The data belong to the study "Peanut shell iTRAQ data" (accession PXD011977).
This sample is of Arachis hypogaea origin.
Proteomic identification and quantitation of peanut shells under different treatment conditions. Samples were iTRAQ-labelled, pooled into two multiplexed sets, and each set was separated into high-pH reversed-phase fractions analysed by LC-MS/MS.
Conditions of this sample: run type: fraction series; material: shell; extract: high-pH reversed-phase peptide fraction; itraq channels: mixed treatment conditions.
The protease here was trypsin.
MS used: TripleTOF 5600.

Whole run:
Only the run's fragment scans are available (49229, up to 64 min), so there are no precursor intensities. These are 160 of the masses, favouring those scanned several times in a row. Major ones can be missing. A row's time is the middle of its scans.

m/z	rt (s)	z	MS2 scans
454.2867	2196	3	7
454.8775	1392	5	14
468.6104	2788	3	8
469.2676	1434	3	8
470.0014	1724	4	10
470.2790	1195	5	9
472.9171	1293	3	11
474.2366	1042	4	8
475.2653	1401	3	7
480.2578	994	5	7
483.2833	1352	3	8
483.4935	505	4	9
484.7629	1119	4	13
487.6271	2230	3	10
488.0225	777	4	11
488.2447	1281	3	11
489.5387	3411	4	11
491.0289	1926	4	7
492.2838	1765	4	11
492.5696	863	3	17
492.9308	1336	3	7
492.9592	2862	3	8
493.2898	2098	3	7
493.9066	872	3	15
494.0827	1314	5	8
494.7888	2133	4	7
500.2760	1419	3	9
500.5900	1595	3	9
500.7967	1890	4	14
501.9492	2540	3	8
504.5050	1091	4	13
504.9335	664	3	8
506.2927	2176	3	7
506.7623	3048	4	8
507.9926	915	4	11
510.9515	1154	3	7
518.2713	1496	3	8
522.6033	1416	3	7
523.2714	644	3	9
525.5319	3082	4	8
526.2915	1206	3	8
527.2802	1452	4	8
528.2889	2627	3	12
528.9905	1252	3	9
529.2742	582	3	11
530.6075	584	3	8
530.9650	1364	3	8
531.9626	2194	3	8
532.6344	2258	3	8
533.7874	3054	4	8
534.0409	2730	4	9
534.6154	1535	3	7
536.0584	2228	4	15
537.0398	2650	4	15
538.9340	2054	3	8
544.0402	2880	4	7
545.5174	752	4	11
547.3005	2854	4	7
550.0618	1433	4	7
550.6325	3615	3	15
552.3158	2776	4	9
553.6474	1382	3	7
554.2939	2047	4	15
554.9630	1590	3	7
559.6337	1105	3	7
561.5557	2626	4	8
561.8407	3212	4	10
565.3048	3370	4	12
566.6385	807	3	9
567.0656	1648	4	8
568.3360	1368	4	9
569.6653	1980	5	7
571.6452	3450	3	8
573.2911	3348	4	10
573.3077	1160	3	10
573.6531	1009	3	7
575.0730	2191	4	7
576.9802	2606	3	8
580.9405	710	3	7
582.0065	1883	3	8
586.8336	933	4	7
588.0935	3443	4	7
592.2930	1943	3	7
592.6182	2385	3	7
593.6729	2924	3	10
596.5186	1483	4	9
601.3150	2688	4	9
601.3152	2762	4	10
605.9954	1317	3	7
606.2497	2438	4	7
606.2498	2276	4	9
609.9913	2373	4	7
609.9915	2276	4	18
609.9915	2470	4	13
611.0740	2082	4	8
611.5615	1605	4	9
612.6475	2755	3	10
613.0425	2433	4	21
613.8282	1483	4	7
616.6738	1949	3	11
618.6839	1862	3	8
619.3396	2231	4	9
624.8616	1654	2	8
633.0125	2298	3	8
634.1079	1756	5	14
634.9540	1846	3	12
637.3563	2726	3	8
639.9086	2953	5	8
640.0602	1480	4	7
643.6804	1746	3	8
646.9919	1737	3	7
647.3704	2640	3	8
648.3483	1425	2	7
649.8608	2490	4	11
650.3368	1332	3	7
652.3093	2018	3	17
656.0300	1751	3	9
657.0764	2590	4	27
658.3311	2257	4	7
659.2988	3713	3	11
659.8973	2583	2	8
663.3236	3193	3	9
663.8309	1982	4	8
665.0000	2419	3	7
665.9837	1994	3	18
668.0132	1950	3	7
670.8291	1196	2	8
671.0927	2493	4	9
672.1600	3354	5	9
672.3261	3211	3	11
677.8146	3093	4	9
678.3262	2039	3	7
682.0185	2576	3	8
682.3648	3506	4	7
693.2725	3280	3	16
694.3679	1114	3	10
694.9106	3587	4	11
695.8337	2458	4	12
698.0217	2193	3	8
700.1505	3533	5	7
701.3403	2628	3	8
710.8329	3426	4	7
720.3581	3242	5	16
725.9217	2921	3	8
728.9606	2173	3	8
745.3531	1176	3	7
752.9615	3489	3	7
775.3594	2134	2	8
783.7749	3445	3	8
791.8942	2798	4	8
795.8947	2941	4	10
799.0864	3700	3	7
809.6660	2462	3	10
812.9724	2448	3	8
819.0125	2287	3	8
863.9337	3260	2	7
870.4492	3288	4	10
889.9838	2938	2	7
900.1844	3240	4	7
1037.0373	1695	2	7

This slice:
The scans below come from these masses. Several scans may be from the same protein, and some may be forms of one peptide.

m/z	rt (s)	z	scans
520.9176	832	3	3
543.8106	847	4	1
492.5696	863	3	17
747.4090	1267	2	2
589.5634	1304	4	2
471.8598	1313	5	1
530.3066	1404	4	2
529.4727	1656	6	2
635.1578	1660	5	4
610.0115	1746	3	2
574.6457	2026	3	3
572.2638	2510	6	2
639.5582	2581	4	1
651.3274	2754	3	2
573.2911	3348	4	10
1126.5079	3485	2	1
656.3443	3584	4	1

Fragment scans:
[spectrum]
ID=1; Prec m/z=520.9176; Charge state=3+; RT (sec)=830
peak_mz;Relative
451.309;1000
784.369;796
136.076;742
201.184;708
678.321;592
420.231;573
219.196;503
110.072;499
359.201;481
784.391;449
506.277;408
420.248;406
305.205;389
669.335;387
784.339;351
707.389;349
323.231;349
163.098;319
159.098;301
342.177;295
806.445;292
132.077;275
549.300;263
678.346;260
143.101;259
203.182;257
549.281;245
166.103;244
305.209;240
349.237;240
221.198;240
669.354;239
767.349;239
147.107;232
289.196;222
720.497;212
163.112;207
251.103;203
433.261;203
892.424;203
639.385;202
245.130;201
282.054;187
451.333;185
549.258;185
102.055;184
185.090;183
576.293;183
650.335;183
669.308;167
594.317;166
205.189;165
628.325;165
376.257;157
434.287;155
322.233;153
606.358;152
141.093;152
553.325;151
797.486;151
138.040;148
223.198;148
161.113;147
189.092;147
Fragment annotation:
imm E	102.055
imm Y	136.076
y2-NH3	245.130
intact tag	305.209
y3-NH3	342.177
y3	359.201
b1	420.248
y4	506.277
b2	549.281
a3	650.335
y5	669.335
b3	678.321
y6-NH3	767.349
y6	784.369
b5	892.424
Proposed peptide: (+304.21)-DEEVN(+0.98)YFPSR (high)

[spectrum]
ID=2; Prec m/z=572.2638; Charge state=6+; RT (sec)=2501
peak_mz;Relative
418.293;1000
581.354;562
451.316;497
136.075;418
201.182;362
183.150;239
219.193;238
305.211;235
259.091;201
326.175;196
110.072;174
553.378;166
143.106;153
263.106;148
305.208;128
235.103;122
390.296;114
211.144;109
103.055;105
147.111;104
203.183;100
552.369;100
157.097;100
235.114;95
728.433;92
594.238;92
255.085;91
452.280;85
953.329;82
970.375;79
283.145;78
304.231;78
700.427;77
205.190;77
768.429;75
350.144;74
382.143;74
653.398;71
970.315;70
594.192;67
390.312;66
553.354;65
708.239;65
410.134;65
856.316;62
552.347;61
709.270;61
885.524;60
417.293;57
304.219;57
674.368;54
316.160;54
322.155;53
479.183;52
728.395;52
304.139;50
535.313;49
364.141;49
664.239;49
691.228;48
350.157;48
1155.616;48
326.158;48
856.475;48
Fragment annotation:
imm H	110.072
imm Y	136.075
intact tag	305.211
internal-PDH	350.144
a1	390.296
b1	418.293
y1	451.316
internal-PDHE	479.183
y2	552.369
a2	553.354
b2	581.354
y3	653.398
a3	700.427
b3	728.433
y4	768.429
b4	856.475
Proposed peptide: (+304.21)-LYFQTM(+15.99)DPDHEDNFDFDPLDTTK(+304.21) (fairly high)

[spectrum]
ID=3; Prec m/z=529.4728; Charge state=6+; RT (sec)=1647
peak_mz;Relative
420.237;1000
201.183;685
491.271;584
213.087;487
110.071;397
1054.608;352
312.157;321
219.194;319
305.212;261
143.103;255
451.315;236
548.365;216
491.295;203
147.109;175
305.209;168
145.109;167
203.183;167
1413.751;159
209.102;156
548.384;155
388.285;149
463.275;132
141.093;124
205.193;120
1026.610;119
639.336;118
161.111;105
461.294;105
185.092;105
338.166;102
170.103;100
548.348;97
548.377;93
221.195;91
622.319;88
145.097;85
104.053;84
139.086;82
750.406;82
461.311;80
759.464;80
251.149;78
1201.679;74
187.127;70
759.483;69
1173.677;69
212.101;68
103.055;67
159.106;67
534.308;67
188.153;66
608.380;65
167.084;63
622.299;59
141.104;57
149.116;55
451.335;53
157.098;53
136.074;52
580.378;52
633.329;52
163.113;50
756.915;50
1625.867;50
Fragment annotation:
imm M	104.053
imm H	110.071
intact tag	305.209
internal-PDV	312.157
b1	420.237
y1	451.315
a2	463.275
b2	491.271
y2	548.365
b3	622.319
internal-PDVIHA	633.329
b8++	756.915
y4	759.464
a4	1026.610
b4	1054.608
a5	1173.677
b5	1201.679
b7	1413.751
Proposed peptide: (+304.21)-DAMK(+304.21)FPDVIHAFK(+304.21)PNPK(+304.21) (high)

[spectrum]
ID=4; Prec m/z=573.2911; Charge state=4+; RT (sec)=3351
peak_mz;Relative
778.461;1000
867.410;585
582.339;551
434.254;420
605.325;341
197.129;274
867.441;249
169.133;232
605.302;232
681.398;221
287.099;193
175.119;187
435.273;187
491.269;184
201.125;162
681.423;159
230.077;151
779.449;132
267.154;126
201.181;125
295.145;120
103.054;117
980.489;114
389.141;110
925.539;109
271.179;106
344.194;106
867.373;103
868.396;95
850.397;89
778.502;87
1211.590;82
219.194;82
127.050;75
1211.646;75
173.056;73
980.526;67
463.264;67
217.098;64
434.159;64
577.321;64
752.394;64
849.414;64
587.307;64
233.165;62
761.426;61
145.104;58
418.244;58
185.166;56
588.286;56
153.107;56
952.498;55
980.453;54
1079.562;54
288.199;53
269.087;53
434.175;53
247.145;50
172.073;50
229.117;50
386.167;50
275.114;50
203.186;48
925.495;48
Fragment annotation:
internal-PV-CO	169.133
internal-GN	172.073
y1	175.119
internal-PV	197.129
internal-DL-CO	201.125
internal-DL	229.117
internal-VF	247.145
internal-FF-CO	267.154
y2-NH3	271.179
y2	288.199
internal-FF	295.145
internal-FPV	344.194
y3-NH3	418.244
internal-GNFD	434.159
b1	434.254
y3	435.273
y7++	463.264
b2	491.269
y9++	577.321
y4	582.339
b3-H2O	587.307
b3-NH3	588.286
b3	605.325
y5	681.398
b4	752.394
y6-NH3	761.426
y6	778.461
b5-H2O	849.414
b5-NH3	850.397
b5	867.410
y7	925.539
a6	952.498
b6	980.489
b7	1079.562
Proposed peptide: (+304.21)-EGNFDLVGNNFPVFFIR at M+1 (low); alternatively (+304.21)-EGNFDLVGNN(+0.98)FPVFFIR (very low); alternatively (+304.21)-EGNFDLVGN(+0.98)NFPVFFIR (very low)

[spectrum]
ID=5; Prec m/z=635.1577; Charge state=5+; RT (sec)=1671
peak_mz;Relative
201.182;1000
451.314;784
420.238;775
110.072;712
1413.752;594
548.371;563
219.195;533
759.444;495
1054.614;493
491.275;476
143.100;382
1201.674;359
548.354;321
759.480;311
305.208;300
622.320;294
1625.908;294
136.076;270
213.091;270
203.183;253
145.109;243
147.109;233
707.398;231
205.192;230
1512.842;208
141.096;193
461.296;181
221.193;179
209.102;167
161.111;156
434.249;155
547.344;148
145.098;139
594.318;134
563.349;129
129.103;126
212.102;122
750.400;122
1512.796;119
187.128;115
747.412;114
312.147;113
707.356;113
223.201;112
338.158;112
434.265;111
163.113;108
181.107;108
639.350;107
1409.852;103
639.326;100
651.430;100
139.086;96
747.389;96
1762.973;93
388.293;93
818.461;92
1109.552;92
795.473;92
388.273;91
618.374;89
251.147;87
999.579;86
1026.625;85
The same neutral mass as scan 3, at another charge and at about the same time. Recurring here: scan 3's b2, b3, b4, b5, b7, y1, y2 and y4.
Fragment annotation:
imm H	110.072
internal-HA-CO	181.107
internal-HA	209.102
internal-PN	212.102
internal-IH	251.147
intact tag	305.208
b1	420.238
y1	451.314
b2	491.275
y2	548.371
a3	594.318
b3	622.320
b7++	707.398
y4	759.480
a4	1026.625
b4	1054.614
b5	1201.674
y7	1409.852
b7	1413.752
b8	1512.842
b9	1625.908
b10	1762.973
Proposed peptide: (+304.21)-DAMK(+304.21)FPDVIHAFK(+304.21)PNPK(+304.21) (high)

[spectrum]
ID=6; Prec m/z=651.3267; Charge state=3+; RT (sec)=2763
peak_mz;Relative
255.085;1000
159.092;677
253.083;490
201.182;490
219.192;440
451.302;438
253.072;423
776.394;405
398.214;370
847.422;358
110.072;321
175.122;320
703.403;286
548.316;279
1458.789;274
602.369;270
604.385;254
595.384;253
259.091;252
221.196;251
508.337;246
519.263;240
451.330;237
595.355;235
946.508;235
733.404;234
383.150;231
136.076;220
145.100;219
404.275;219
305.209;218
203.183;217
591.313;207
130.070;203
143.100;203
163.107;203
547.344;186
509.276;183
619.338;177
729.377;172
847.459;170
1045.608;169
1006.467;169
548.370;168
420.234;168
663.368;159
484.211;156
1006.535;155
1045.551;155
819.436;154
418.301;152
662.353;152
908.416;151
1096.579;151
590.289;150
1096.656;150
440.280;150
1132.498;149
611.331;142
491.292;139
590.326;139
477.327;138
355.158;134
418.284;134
Fragment annotation:
imm W	159.092
y1	175.122
intact tag	305.209
b1	418.301
y4	519.263
b2	547.344
y5	590.289
b3	662.353
b4	733.404
y6	776.394
b6	847.459
b7	946.508
y8	1006.467
b8	1045.608
Proposed peptide: (+304.21)-IEN(+0.98)AGGVVMWAGTWR (high)

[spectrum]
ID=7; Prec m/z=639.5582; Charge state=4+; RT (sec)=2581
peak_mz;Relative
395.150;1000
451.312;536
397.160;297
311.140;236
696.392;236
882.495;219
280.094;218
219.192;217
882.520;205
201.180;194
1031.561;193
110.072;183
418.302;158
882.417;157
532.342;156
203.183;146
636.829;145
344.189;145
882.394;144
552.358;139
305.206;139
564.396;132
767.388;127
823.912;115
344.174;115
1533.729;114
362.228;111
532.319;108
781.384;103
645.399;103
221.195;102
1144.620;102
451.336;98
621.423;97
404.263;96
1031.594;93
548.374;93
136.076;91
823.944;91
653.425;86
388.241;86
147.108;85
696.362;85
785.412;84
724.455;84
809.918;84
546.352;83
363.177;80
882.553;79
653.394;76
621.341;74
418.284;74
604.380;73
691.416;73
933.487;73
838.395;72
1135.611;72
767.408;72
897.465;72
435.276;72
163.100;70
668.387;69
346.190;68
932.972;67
Fragment annotation:
imm H	110.072
b1	362.228
y3	435.276
y5	621.341
b4-H2O	767.408
y6	781.384
b4	785.412
y7	882.417
Proposed peptide: (+304.21)-GFFEVTHDVSHLTC(+57.02)ADFLR (fairly high)

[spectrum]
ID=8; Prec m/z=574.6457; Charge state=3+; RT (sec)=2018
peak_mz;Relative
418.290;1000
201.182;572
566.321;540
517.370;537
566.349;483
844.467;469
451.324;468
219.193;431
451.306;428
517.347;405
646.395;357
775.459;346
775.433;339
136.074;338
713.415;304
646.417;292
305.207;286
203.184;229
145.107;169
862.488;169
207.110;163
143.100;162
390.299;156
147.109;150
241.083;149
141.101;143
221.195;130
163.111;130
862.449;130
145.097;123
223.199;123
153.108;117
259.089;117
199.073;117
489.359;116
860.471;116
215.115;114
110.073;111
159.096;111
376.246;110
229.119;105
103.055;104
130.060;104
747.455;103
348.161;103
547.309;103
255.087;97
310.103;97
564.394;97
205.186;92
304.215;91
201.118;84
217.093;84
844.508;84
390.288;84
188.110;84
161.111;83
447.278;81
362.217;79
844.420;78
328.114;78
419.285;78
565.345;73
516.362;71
Fragment annotation:
a1	390.299
b1	418.290
y1	451.324
a2	489.359
b2	517.370
y2	566.349
b3	646.417
y3	713.415
a4	747.455
b4	775.459
b5-H2O	844.467
y4	860.471
b5	862.488
Proposed peptide: (+304.21)-LVEESFFDK(+304.21) (high)

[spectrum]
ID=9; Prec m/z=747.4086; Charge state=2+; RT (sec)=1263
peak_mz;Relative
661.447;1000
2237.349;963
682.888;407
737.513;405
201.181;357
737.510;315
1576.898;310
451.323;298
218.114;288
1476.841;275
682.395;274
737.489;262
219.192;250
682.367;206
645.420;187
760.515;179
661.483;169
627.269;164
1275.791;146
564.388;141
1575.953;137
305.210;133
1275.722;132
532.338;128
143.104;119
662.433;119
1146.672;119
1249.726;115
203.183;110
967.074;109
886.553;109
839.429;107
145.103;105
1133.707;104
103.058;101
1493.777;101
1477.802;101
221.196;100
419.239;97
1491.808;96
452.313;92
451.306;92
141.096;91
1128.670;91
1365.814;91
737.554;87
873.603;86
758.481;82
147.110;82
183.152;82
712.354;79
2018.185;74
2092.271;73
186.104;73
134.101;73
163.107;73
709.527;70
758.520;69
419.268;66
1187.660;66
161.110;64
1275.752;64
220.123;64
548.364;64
Fragment annotation: none made
Proposed peptide: not identified

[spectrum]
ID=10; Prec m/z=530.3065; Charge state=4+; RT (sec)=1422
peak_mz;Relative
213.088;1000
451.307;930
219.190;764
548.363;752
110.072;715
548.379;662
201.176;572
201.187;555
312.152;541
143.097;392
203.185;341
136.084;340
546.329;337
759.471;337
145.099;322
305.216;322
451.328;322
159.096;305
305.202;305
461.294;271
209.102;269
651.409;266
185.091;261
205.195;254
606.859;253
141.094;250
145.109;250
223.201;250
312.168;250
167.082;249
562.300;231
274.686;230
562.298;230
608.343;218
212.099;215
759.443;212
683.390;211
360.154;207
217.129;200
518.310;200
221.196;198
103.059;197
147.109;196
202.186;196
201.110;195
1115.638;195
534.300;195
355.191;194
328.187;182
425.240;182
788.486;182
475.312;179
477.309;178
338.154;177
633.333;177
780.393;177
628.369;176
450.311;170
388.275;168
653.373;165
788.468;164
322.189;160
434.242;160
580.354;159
Against scan 3, this peptide measures about 1053.60 Da lighter. Shared peaks include scan 3's y2 and y4. Moved by the same mass: that scan's b7 to 360.154 (b3 here).
Fragment annotation:
imm H	110.072
a2	217.129
y2++	274.686
intact tag	305.216
b6++	355.191
b3	360.154
y1	451.328
y2	548.363
y4	759.471
b7	780.393
Proposed peptide: FPDVIHAFK(+304.21)PNPK(+304.21) (medium)

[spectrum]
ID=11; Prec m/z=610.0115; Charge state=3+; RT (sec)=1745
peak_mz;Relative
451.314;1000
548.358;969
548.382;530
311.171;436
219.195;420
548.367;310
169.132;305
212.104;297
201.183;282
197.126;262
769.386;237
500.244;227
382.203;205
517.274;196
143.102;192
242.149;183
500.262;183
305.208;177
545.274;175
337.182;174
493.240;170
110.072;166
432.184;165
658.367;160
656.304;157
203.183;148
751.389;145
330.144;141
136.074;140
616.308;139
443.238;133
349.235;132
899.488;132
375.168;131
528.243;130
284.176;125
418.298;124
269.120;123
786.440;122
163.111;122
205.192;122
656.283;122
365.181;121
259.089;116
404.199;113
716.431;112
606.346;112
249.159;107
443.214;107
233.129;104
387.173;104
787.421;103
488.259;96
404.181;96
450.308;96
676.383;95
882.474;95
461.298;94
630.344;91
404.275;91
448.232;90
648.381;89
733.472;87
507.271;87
Fragment annotation:
imm Y	136.074
internal-GPN	269.120
intact tag	305.208
internal-PVN	311.171
b4-NH3	365.181
internal-PNY	375.168
b4	382.203
internal-GPNY	432.184
y1	451.314
a5	517.274
b5-NH3	528.243
b5	545.274
y2	548.367
internal-PNYLQ	616.308
b6	658.367
y4-NH3	716.431
y4	733.472
b7-NH3	769.386
b7	786.440
b8-NH3	882.474
b8	899.488
Proposed peptide: LGPNYLQIPVNAPK(+304.21) (fairly high); alternatively LGPNYLQLPVNAPK(+304.21) (very low)
The sequence fits with Ile and with Leu.

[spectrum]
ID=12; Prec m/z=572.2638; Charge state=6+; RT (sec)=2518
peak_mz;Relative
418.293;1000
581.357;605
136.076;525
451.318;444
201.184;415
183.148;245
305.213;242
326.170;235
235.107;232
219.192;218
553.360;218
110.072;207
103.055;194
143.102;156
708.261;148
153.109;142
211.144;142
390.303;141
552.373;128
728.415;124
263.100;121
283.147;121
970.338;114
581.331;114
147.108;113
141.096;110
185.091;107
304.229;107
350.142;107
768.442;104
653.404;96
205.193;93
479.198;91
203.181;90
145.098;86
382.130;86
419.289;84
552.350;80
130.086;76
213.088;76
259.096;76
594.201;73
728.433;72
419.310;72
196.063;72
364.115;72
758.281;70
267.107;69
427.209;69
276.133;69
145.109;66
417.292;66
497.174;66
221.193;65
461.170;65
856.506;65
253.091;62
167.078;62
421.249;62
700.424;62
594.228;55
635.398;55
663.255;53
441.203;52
The same precursor as scan 2 and at about the same time. The peaks in common include scan 2's b1, b2, b3, y1, y2, y3 and y4.
Fragment annotation:
imm H	110.072
imm Y	136.076
internal-PL-CO	183.148
internal-DP-CO	185.091
internal-PL	211.144
internal-DP	213.088
internal-FD-CO	235.107
internal-DH	253.091
internal-FD	263.100
internal-HE	267.107
internal-FQ	276.133
intact tag	305.213
internal-DPL	326.170
internal-PDH	350.142
internal-TM(+15.99)D	364.115
internal-DHE	382.130
a1	390.303
b1	418.293
b1 isotope	419.289
internal-DPLD	441.203
y1	451.318
internal-TM(+15.99)DP	461.170
y2	552.373
a2	553.360
b2	581.357
y3-H2O	635.398
y3	653.404
a3	700.424
internal-PDHEDN	708.261
b3	728.433
y4	768.442
b4	856.506
Proposed peptide: (+304.21)-LYFQTM(+15.99)DPDHEDNFDFDPLDTTK(+304.21) (fairly high)

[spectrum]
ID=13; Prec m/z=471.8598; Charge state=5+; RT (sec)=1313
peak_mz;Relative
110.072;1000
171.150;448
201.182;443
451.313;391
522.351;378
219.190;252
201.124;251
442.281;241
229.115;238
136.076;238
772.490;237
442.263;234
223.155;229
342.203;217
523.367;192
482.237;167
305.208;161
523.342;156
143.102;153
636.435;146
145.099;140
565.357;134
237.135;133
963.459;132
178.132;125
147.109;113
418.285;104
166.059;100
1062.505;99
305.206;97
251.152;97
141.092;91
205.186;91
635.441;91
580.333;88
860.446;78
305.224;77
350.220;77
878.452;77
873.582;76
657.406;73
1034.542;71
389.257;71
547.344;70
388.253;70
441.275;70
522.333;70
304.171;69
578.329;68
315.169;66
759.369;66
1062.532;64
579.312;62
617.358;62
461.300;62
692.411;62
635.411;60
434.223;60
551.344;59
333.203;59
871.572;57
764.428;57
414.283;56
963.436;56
Fragment annotation:
imm H	110.072
imm Y	136.076
intact tag	305.208
a1	414.283
b9+++	434.223
b1	442.263
y1	451.313
b6++	482.237
y2-H2O	547.344
y2	565.357
b4	759.369
b6	963.459
a7	1034.542
b7	1062.532
Proposed peptide: (+304.21)-HMEGFGVHTYTLLNK(+304.21) (high)

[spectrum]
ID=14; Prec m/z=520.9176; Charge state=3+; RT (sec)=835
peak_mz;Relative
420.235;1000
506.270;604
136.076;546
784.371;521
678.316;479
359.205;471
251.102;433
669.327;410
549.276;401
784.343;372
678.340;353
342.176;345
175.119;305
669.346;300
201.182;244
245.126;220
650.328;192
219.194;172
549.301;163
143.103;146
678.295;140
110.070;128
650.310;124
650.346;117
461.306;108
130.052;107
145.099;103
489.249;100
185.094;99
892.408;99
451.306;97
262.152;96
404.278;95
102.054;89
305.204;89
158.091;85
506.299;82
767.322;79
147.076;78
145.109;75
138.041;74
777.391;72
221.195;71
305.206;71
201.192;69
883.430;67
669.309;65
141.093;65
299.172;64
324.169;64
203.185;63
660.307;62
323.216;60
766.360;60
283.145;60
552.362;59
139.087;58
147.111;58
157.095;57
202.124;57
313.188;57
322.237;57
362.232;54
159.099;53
The same precursor as scan 1 and at about the same time. Shared peaks include scan 1's b2, b3, b5, y3, y4, y5 and y6.
Fragment annotation:
imm E	102.054
imm Y	136.076
internal-PS-CO	157.095
y1-NH3	158.091
y1	175.119
internal-PS	185.094
y2-NH3	245.126
y2	262.152
intact tag	305.206
y3-NH3	342.176
y3	359.205
b1	420.235
y4-NH3	489.249
y4	506.270
b2	549.276
a3	650.328
b3-H2O	660.307
y5	669.327
b3	678.316
y6-H2O	766.360
y6-NH3	767.322
b4	777.391
y6	784.371
y7	883.430
b5	892.408
Proposed peptide: (+304.21)-DEEVN(+0.98)YFPSR (high)

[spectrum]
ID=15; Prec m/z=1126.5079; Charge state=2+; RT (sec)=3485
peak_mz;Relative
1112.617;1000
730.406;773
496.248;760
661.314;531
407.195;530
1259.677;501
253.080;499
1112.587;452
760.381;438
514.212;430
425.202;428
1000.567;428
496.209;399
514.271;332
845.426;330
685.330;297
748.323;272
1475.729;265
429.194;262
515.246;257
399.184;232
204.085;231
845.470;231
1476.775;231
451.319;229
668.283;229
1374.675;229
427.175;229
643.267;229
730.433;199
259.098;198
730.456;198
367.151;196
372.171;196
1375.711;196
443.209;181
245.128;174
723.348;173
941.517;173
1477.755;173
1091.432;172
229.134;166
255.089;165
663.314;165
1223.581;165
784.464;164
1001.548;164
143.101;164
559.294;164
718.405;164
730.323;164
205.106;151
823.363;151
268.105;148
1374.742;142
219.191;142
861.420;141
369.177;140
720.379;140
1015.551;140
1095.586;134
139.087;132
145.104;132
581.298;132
Fragment annotation: none made
Proposed peptide: no confident match

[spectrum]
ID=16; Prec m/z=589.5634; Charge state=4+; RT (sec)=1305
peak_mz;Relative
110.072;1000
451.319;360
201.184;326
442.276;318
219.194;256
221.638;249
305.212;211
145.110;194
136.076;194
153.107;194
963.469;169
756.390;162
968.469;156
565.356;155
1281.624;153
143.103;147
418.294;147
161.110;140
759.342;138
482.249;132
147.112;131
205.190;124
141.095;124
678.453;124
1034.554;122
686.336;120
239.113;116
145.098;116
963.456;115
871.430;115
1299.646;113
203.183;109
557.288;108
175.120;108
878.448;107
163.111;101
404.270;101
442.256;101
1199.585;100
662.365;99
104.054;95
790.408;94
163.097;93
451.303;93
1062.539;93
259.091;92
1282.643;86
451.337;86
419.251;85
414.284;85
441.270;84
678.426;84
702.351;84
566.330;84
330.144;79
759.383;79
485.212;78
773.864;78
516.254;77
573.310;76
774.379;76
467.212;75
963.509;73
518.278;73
The same neutral mass as scan 13, at another charge and at about the same time. The peaks in common include scan 13's b4, b6, b6++, b7, y1 and y2.
Fragment annotation:
imm M	104.054
imm H	110.072
imm Y	136.076
b1++	221.638
intact tag	305.212
a1	414.284
b1	442.276
y1	451.319
b6++	482.249
y2	565.356
b2	573.310
y3	678.453
b3	702.351
b4	759.383
b11-H2O++	773.864
b11-H2O++ isotope	774.379
b6	963.469
a7	1034.554
b7	1062.539
b8	1199.585
b9-H2O	1282.643
Proposed peptide: (+304.21)-HMEGFGVHTYTLLNK(+304.21) (high)

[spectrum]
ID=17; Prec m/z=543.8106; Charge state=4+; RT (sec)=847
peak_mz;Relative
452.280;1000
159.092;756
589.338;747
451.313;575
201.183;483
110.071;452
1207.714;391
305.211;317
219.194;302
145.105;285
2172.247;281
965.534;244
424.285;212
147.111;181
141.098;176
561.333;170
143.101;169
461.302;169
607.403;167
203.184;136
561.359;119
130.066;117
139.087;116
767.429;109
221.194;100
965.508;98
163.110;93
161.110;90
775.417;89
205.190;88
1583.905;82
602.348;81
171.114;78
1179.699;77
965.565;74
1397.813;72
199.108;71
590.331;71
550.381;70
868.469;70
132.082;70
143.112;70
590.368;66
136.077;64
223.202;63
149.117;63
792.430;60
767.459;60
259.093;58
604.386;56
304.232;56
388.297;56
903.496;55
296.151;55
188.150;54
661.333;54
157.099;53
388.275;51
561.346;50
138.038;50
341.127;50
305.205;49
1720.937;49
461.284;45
Fragment annotation:
imm H	110.071
internal-GV	157.099
imm W	159.092
internal-PT-CO	171.114
internal-PT	199.108
intact tag	305.211
a1	424.285
y1	451.313
b1	452.280
y2	550.381
a2	561.346
b2	589.338
y3-NH3	590.368
y3	607.403
y4	767.429
b3	775.417
y5	868.469
y6	965.534
a4	1179.699
b4	1207.714
y7	1397.813
y8	1583.905
y9	1720.937
parent	2172.247
Proposed peptide: (+304.21)-FHWK(+304.21)PTC(+57.02)GVK(+304.21) (high)

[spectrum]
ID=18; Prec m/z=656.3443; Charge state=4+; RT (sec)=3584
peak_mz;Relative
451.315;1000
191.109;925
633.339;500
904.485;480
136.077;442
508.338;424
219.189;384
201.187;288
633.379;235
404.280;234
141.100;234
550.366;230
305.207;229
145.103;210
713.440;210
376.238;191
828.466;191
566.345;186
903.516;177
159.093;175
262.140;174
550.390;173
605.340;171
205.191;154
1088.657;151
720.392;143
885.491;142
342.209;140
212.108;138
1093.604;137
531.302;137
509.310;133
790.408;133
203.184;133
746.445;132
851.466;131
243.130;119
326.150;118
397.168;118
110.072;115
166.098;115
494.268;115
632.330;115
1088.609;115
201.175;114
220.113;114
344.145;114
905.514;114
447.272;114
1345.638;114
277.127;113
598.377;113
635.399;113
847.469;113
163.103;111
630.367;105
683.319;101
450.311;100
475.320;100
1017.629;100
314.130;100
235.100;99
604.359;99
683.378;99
Fragment annotation:
imm Y	136.077
intact tag	305.207
b1	404.280
y1	451.315
y2	550.390
a3	605.340
b3	633.339
y3	713.440
b4	746.445
y4	828.466
b5	847.469
y12-NH3++	851.466
b6	904.485
b8	1088.609
Proposed peptide: (+304.21)-VDNITGIAYAMDLLDYVK(+304.21) (high)

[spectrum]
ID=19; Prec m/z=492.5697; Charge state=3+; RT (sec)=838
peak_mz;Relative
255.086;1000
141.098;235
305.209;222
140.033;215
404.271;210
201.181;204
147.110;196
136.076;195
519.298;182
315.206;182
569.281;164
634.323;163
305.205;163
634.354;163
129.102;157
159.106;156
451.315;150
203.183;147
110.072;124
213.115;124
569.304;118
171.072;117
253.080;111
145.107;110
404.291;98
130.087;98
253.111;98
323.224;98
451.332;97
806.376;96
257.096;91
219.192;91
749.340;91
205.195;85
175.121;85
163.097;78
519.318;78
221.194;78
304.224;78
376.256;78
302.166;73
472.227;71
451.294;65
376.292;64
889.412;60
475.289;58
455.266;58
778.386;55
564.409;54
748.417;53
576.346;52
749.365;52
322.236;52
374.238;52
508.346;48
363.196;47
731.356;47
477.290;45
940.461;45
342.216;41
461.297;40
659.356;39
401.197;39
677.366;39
Fragment annotation: none made
Proposed peptide: unknown

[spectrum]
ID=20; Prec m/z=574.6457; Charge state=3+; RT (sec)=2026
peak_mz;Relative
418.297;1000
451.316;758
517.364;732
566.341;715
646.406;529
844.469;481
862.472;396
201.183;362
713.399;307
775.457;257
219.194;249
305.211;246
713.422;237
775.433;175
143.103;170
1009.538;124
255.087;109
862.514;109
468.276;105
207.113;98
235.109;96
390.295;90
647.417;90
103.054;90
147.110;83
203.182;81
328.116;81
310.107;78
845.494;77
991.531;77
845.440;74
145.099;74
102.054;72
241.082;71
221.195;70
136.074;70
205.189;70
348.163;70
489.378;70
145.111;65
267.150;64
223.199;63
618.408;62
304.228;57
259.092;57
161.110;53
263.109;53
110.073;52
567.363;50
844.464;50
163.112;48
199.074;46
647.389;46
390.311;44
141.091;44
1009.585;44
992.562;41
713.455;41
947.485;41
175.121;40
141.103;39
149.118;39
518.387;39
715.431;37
Same precursor as scan 8 and at about the same time. Recurring here: scan 8's b1, b2, b3, b4, b5, y1, y2 and y3.
Fragment annotation:
imm E	102.054
internal-SF-CO	207.113
internal-SF	235.109
internal-EE-H2O	241.082
internal-EE	259.092
intact tag	305.211
a1	390.295
b1	418.297
y1	451.316
a2	489.378
b2	517.364
y2	566.341
a3	618.408
b3	646.406
b3 isotope	647.417
y3	713.422
b4	775.457
b5-H2O	844.469
b5	862.472
y5	947.485
b6-H2O	991.531
b6	1009.538
Proposed peptide: (+304.21)-LVEESFFDK(+304.21) (high)

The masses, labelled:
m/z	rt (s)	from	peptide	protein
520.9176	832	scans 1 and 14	(+304.21)-DEEVN(+0.98)YFPSR	Catalase (A0A445BRP0)
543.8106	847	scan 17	(+304.21)-FHWK(+304.21)PTC(+57.02)GVK(+304.21)	Catalase (A0A445BRP0)
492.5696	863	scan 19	unassigned	-
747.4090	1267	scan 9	unassigned	-
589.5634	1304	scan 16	(+304.21)-HMEGFGVHTYTLLNK(+304.21)	Catalase (A0A445BRP0)
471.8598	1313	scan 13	(+304.21)-HMEGFGVHTYTLLNK(+304.21)	Catalase (A0A445BRP0)
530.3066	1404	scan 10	FPDVIHAFK(+304.21)PNPK(+304.21) (uncertain)	Catalase (A0A445BRP0), if the peptide is right
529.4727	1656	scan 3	(+304.21)-DAMK(+304.21)FPDVIHAFK(+304.21)PNPK(+304.21)	Catalase (A0A445BRP0)
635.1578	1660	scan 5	(+304.21)-DAMK(+304.21)FPDVIHAFK(+304.21)PNPK(+304.21)	Catalase (A0A445BRP0)
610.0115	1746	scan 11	LGPNYLQIPVNAPK(+304.21)	Catalase (A0A445BRP0)
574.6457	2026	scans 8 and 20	(+304.21)-LVEESFFDK(+304.21)	Ubiquitin carboxyl-terminal hydrolase (A0A445ASA2)
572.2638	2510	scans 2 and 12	(+304.21)-LYFQTM(+15.99)DPDHEDNFDFDPLDTTK(+304.21)	Catalase (A0A445BRP0)
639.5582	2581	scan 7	(+304.21)-GFFEVTHDVSHLTC(+57.02)ADFLR	Catalase (A0A445BRP0)
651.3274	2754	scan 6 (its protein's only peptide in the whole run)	(+304.21)-IEN(+0.98)AGGVVMWAGTWR	protein-serine/threonine phosphatase (A0A444YTZ2) (rests on one peptide)
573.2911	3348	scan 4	(+304.21)-EGNFDLVGNNFPVFFIR at M+1 (modification uncertain)	Catalase (A0A445BRP0)
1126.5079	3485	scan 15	unassigned	-
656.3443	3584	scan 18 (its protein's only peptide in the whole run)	(+304.21)-VDNITGIAYAMDLLDYVK(+304.21)	Uncharacterized protein (A0A444YFE5) (rests on one peptide)

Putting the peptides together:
- Scans 1, 2, 3, 4, 5, 7, 11, 12, 13, 14, 16 and 17: 8 peptides of Catalase (Ahy_A08g037744, A0A445BRP0). These scans cover residues 73-91, 130-163, 201-215, 224-233, 269-291, 355-368 and 386-395 of its 491 residues. Scan 10 may belong here too.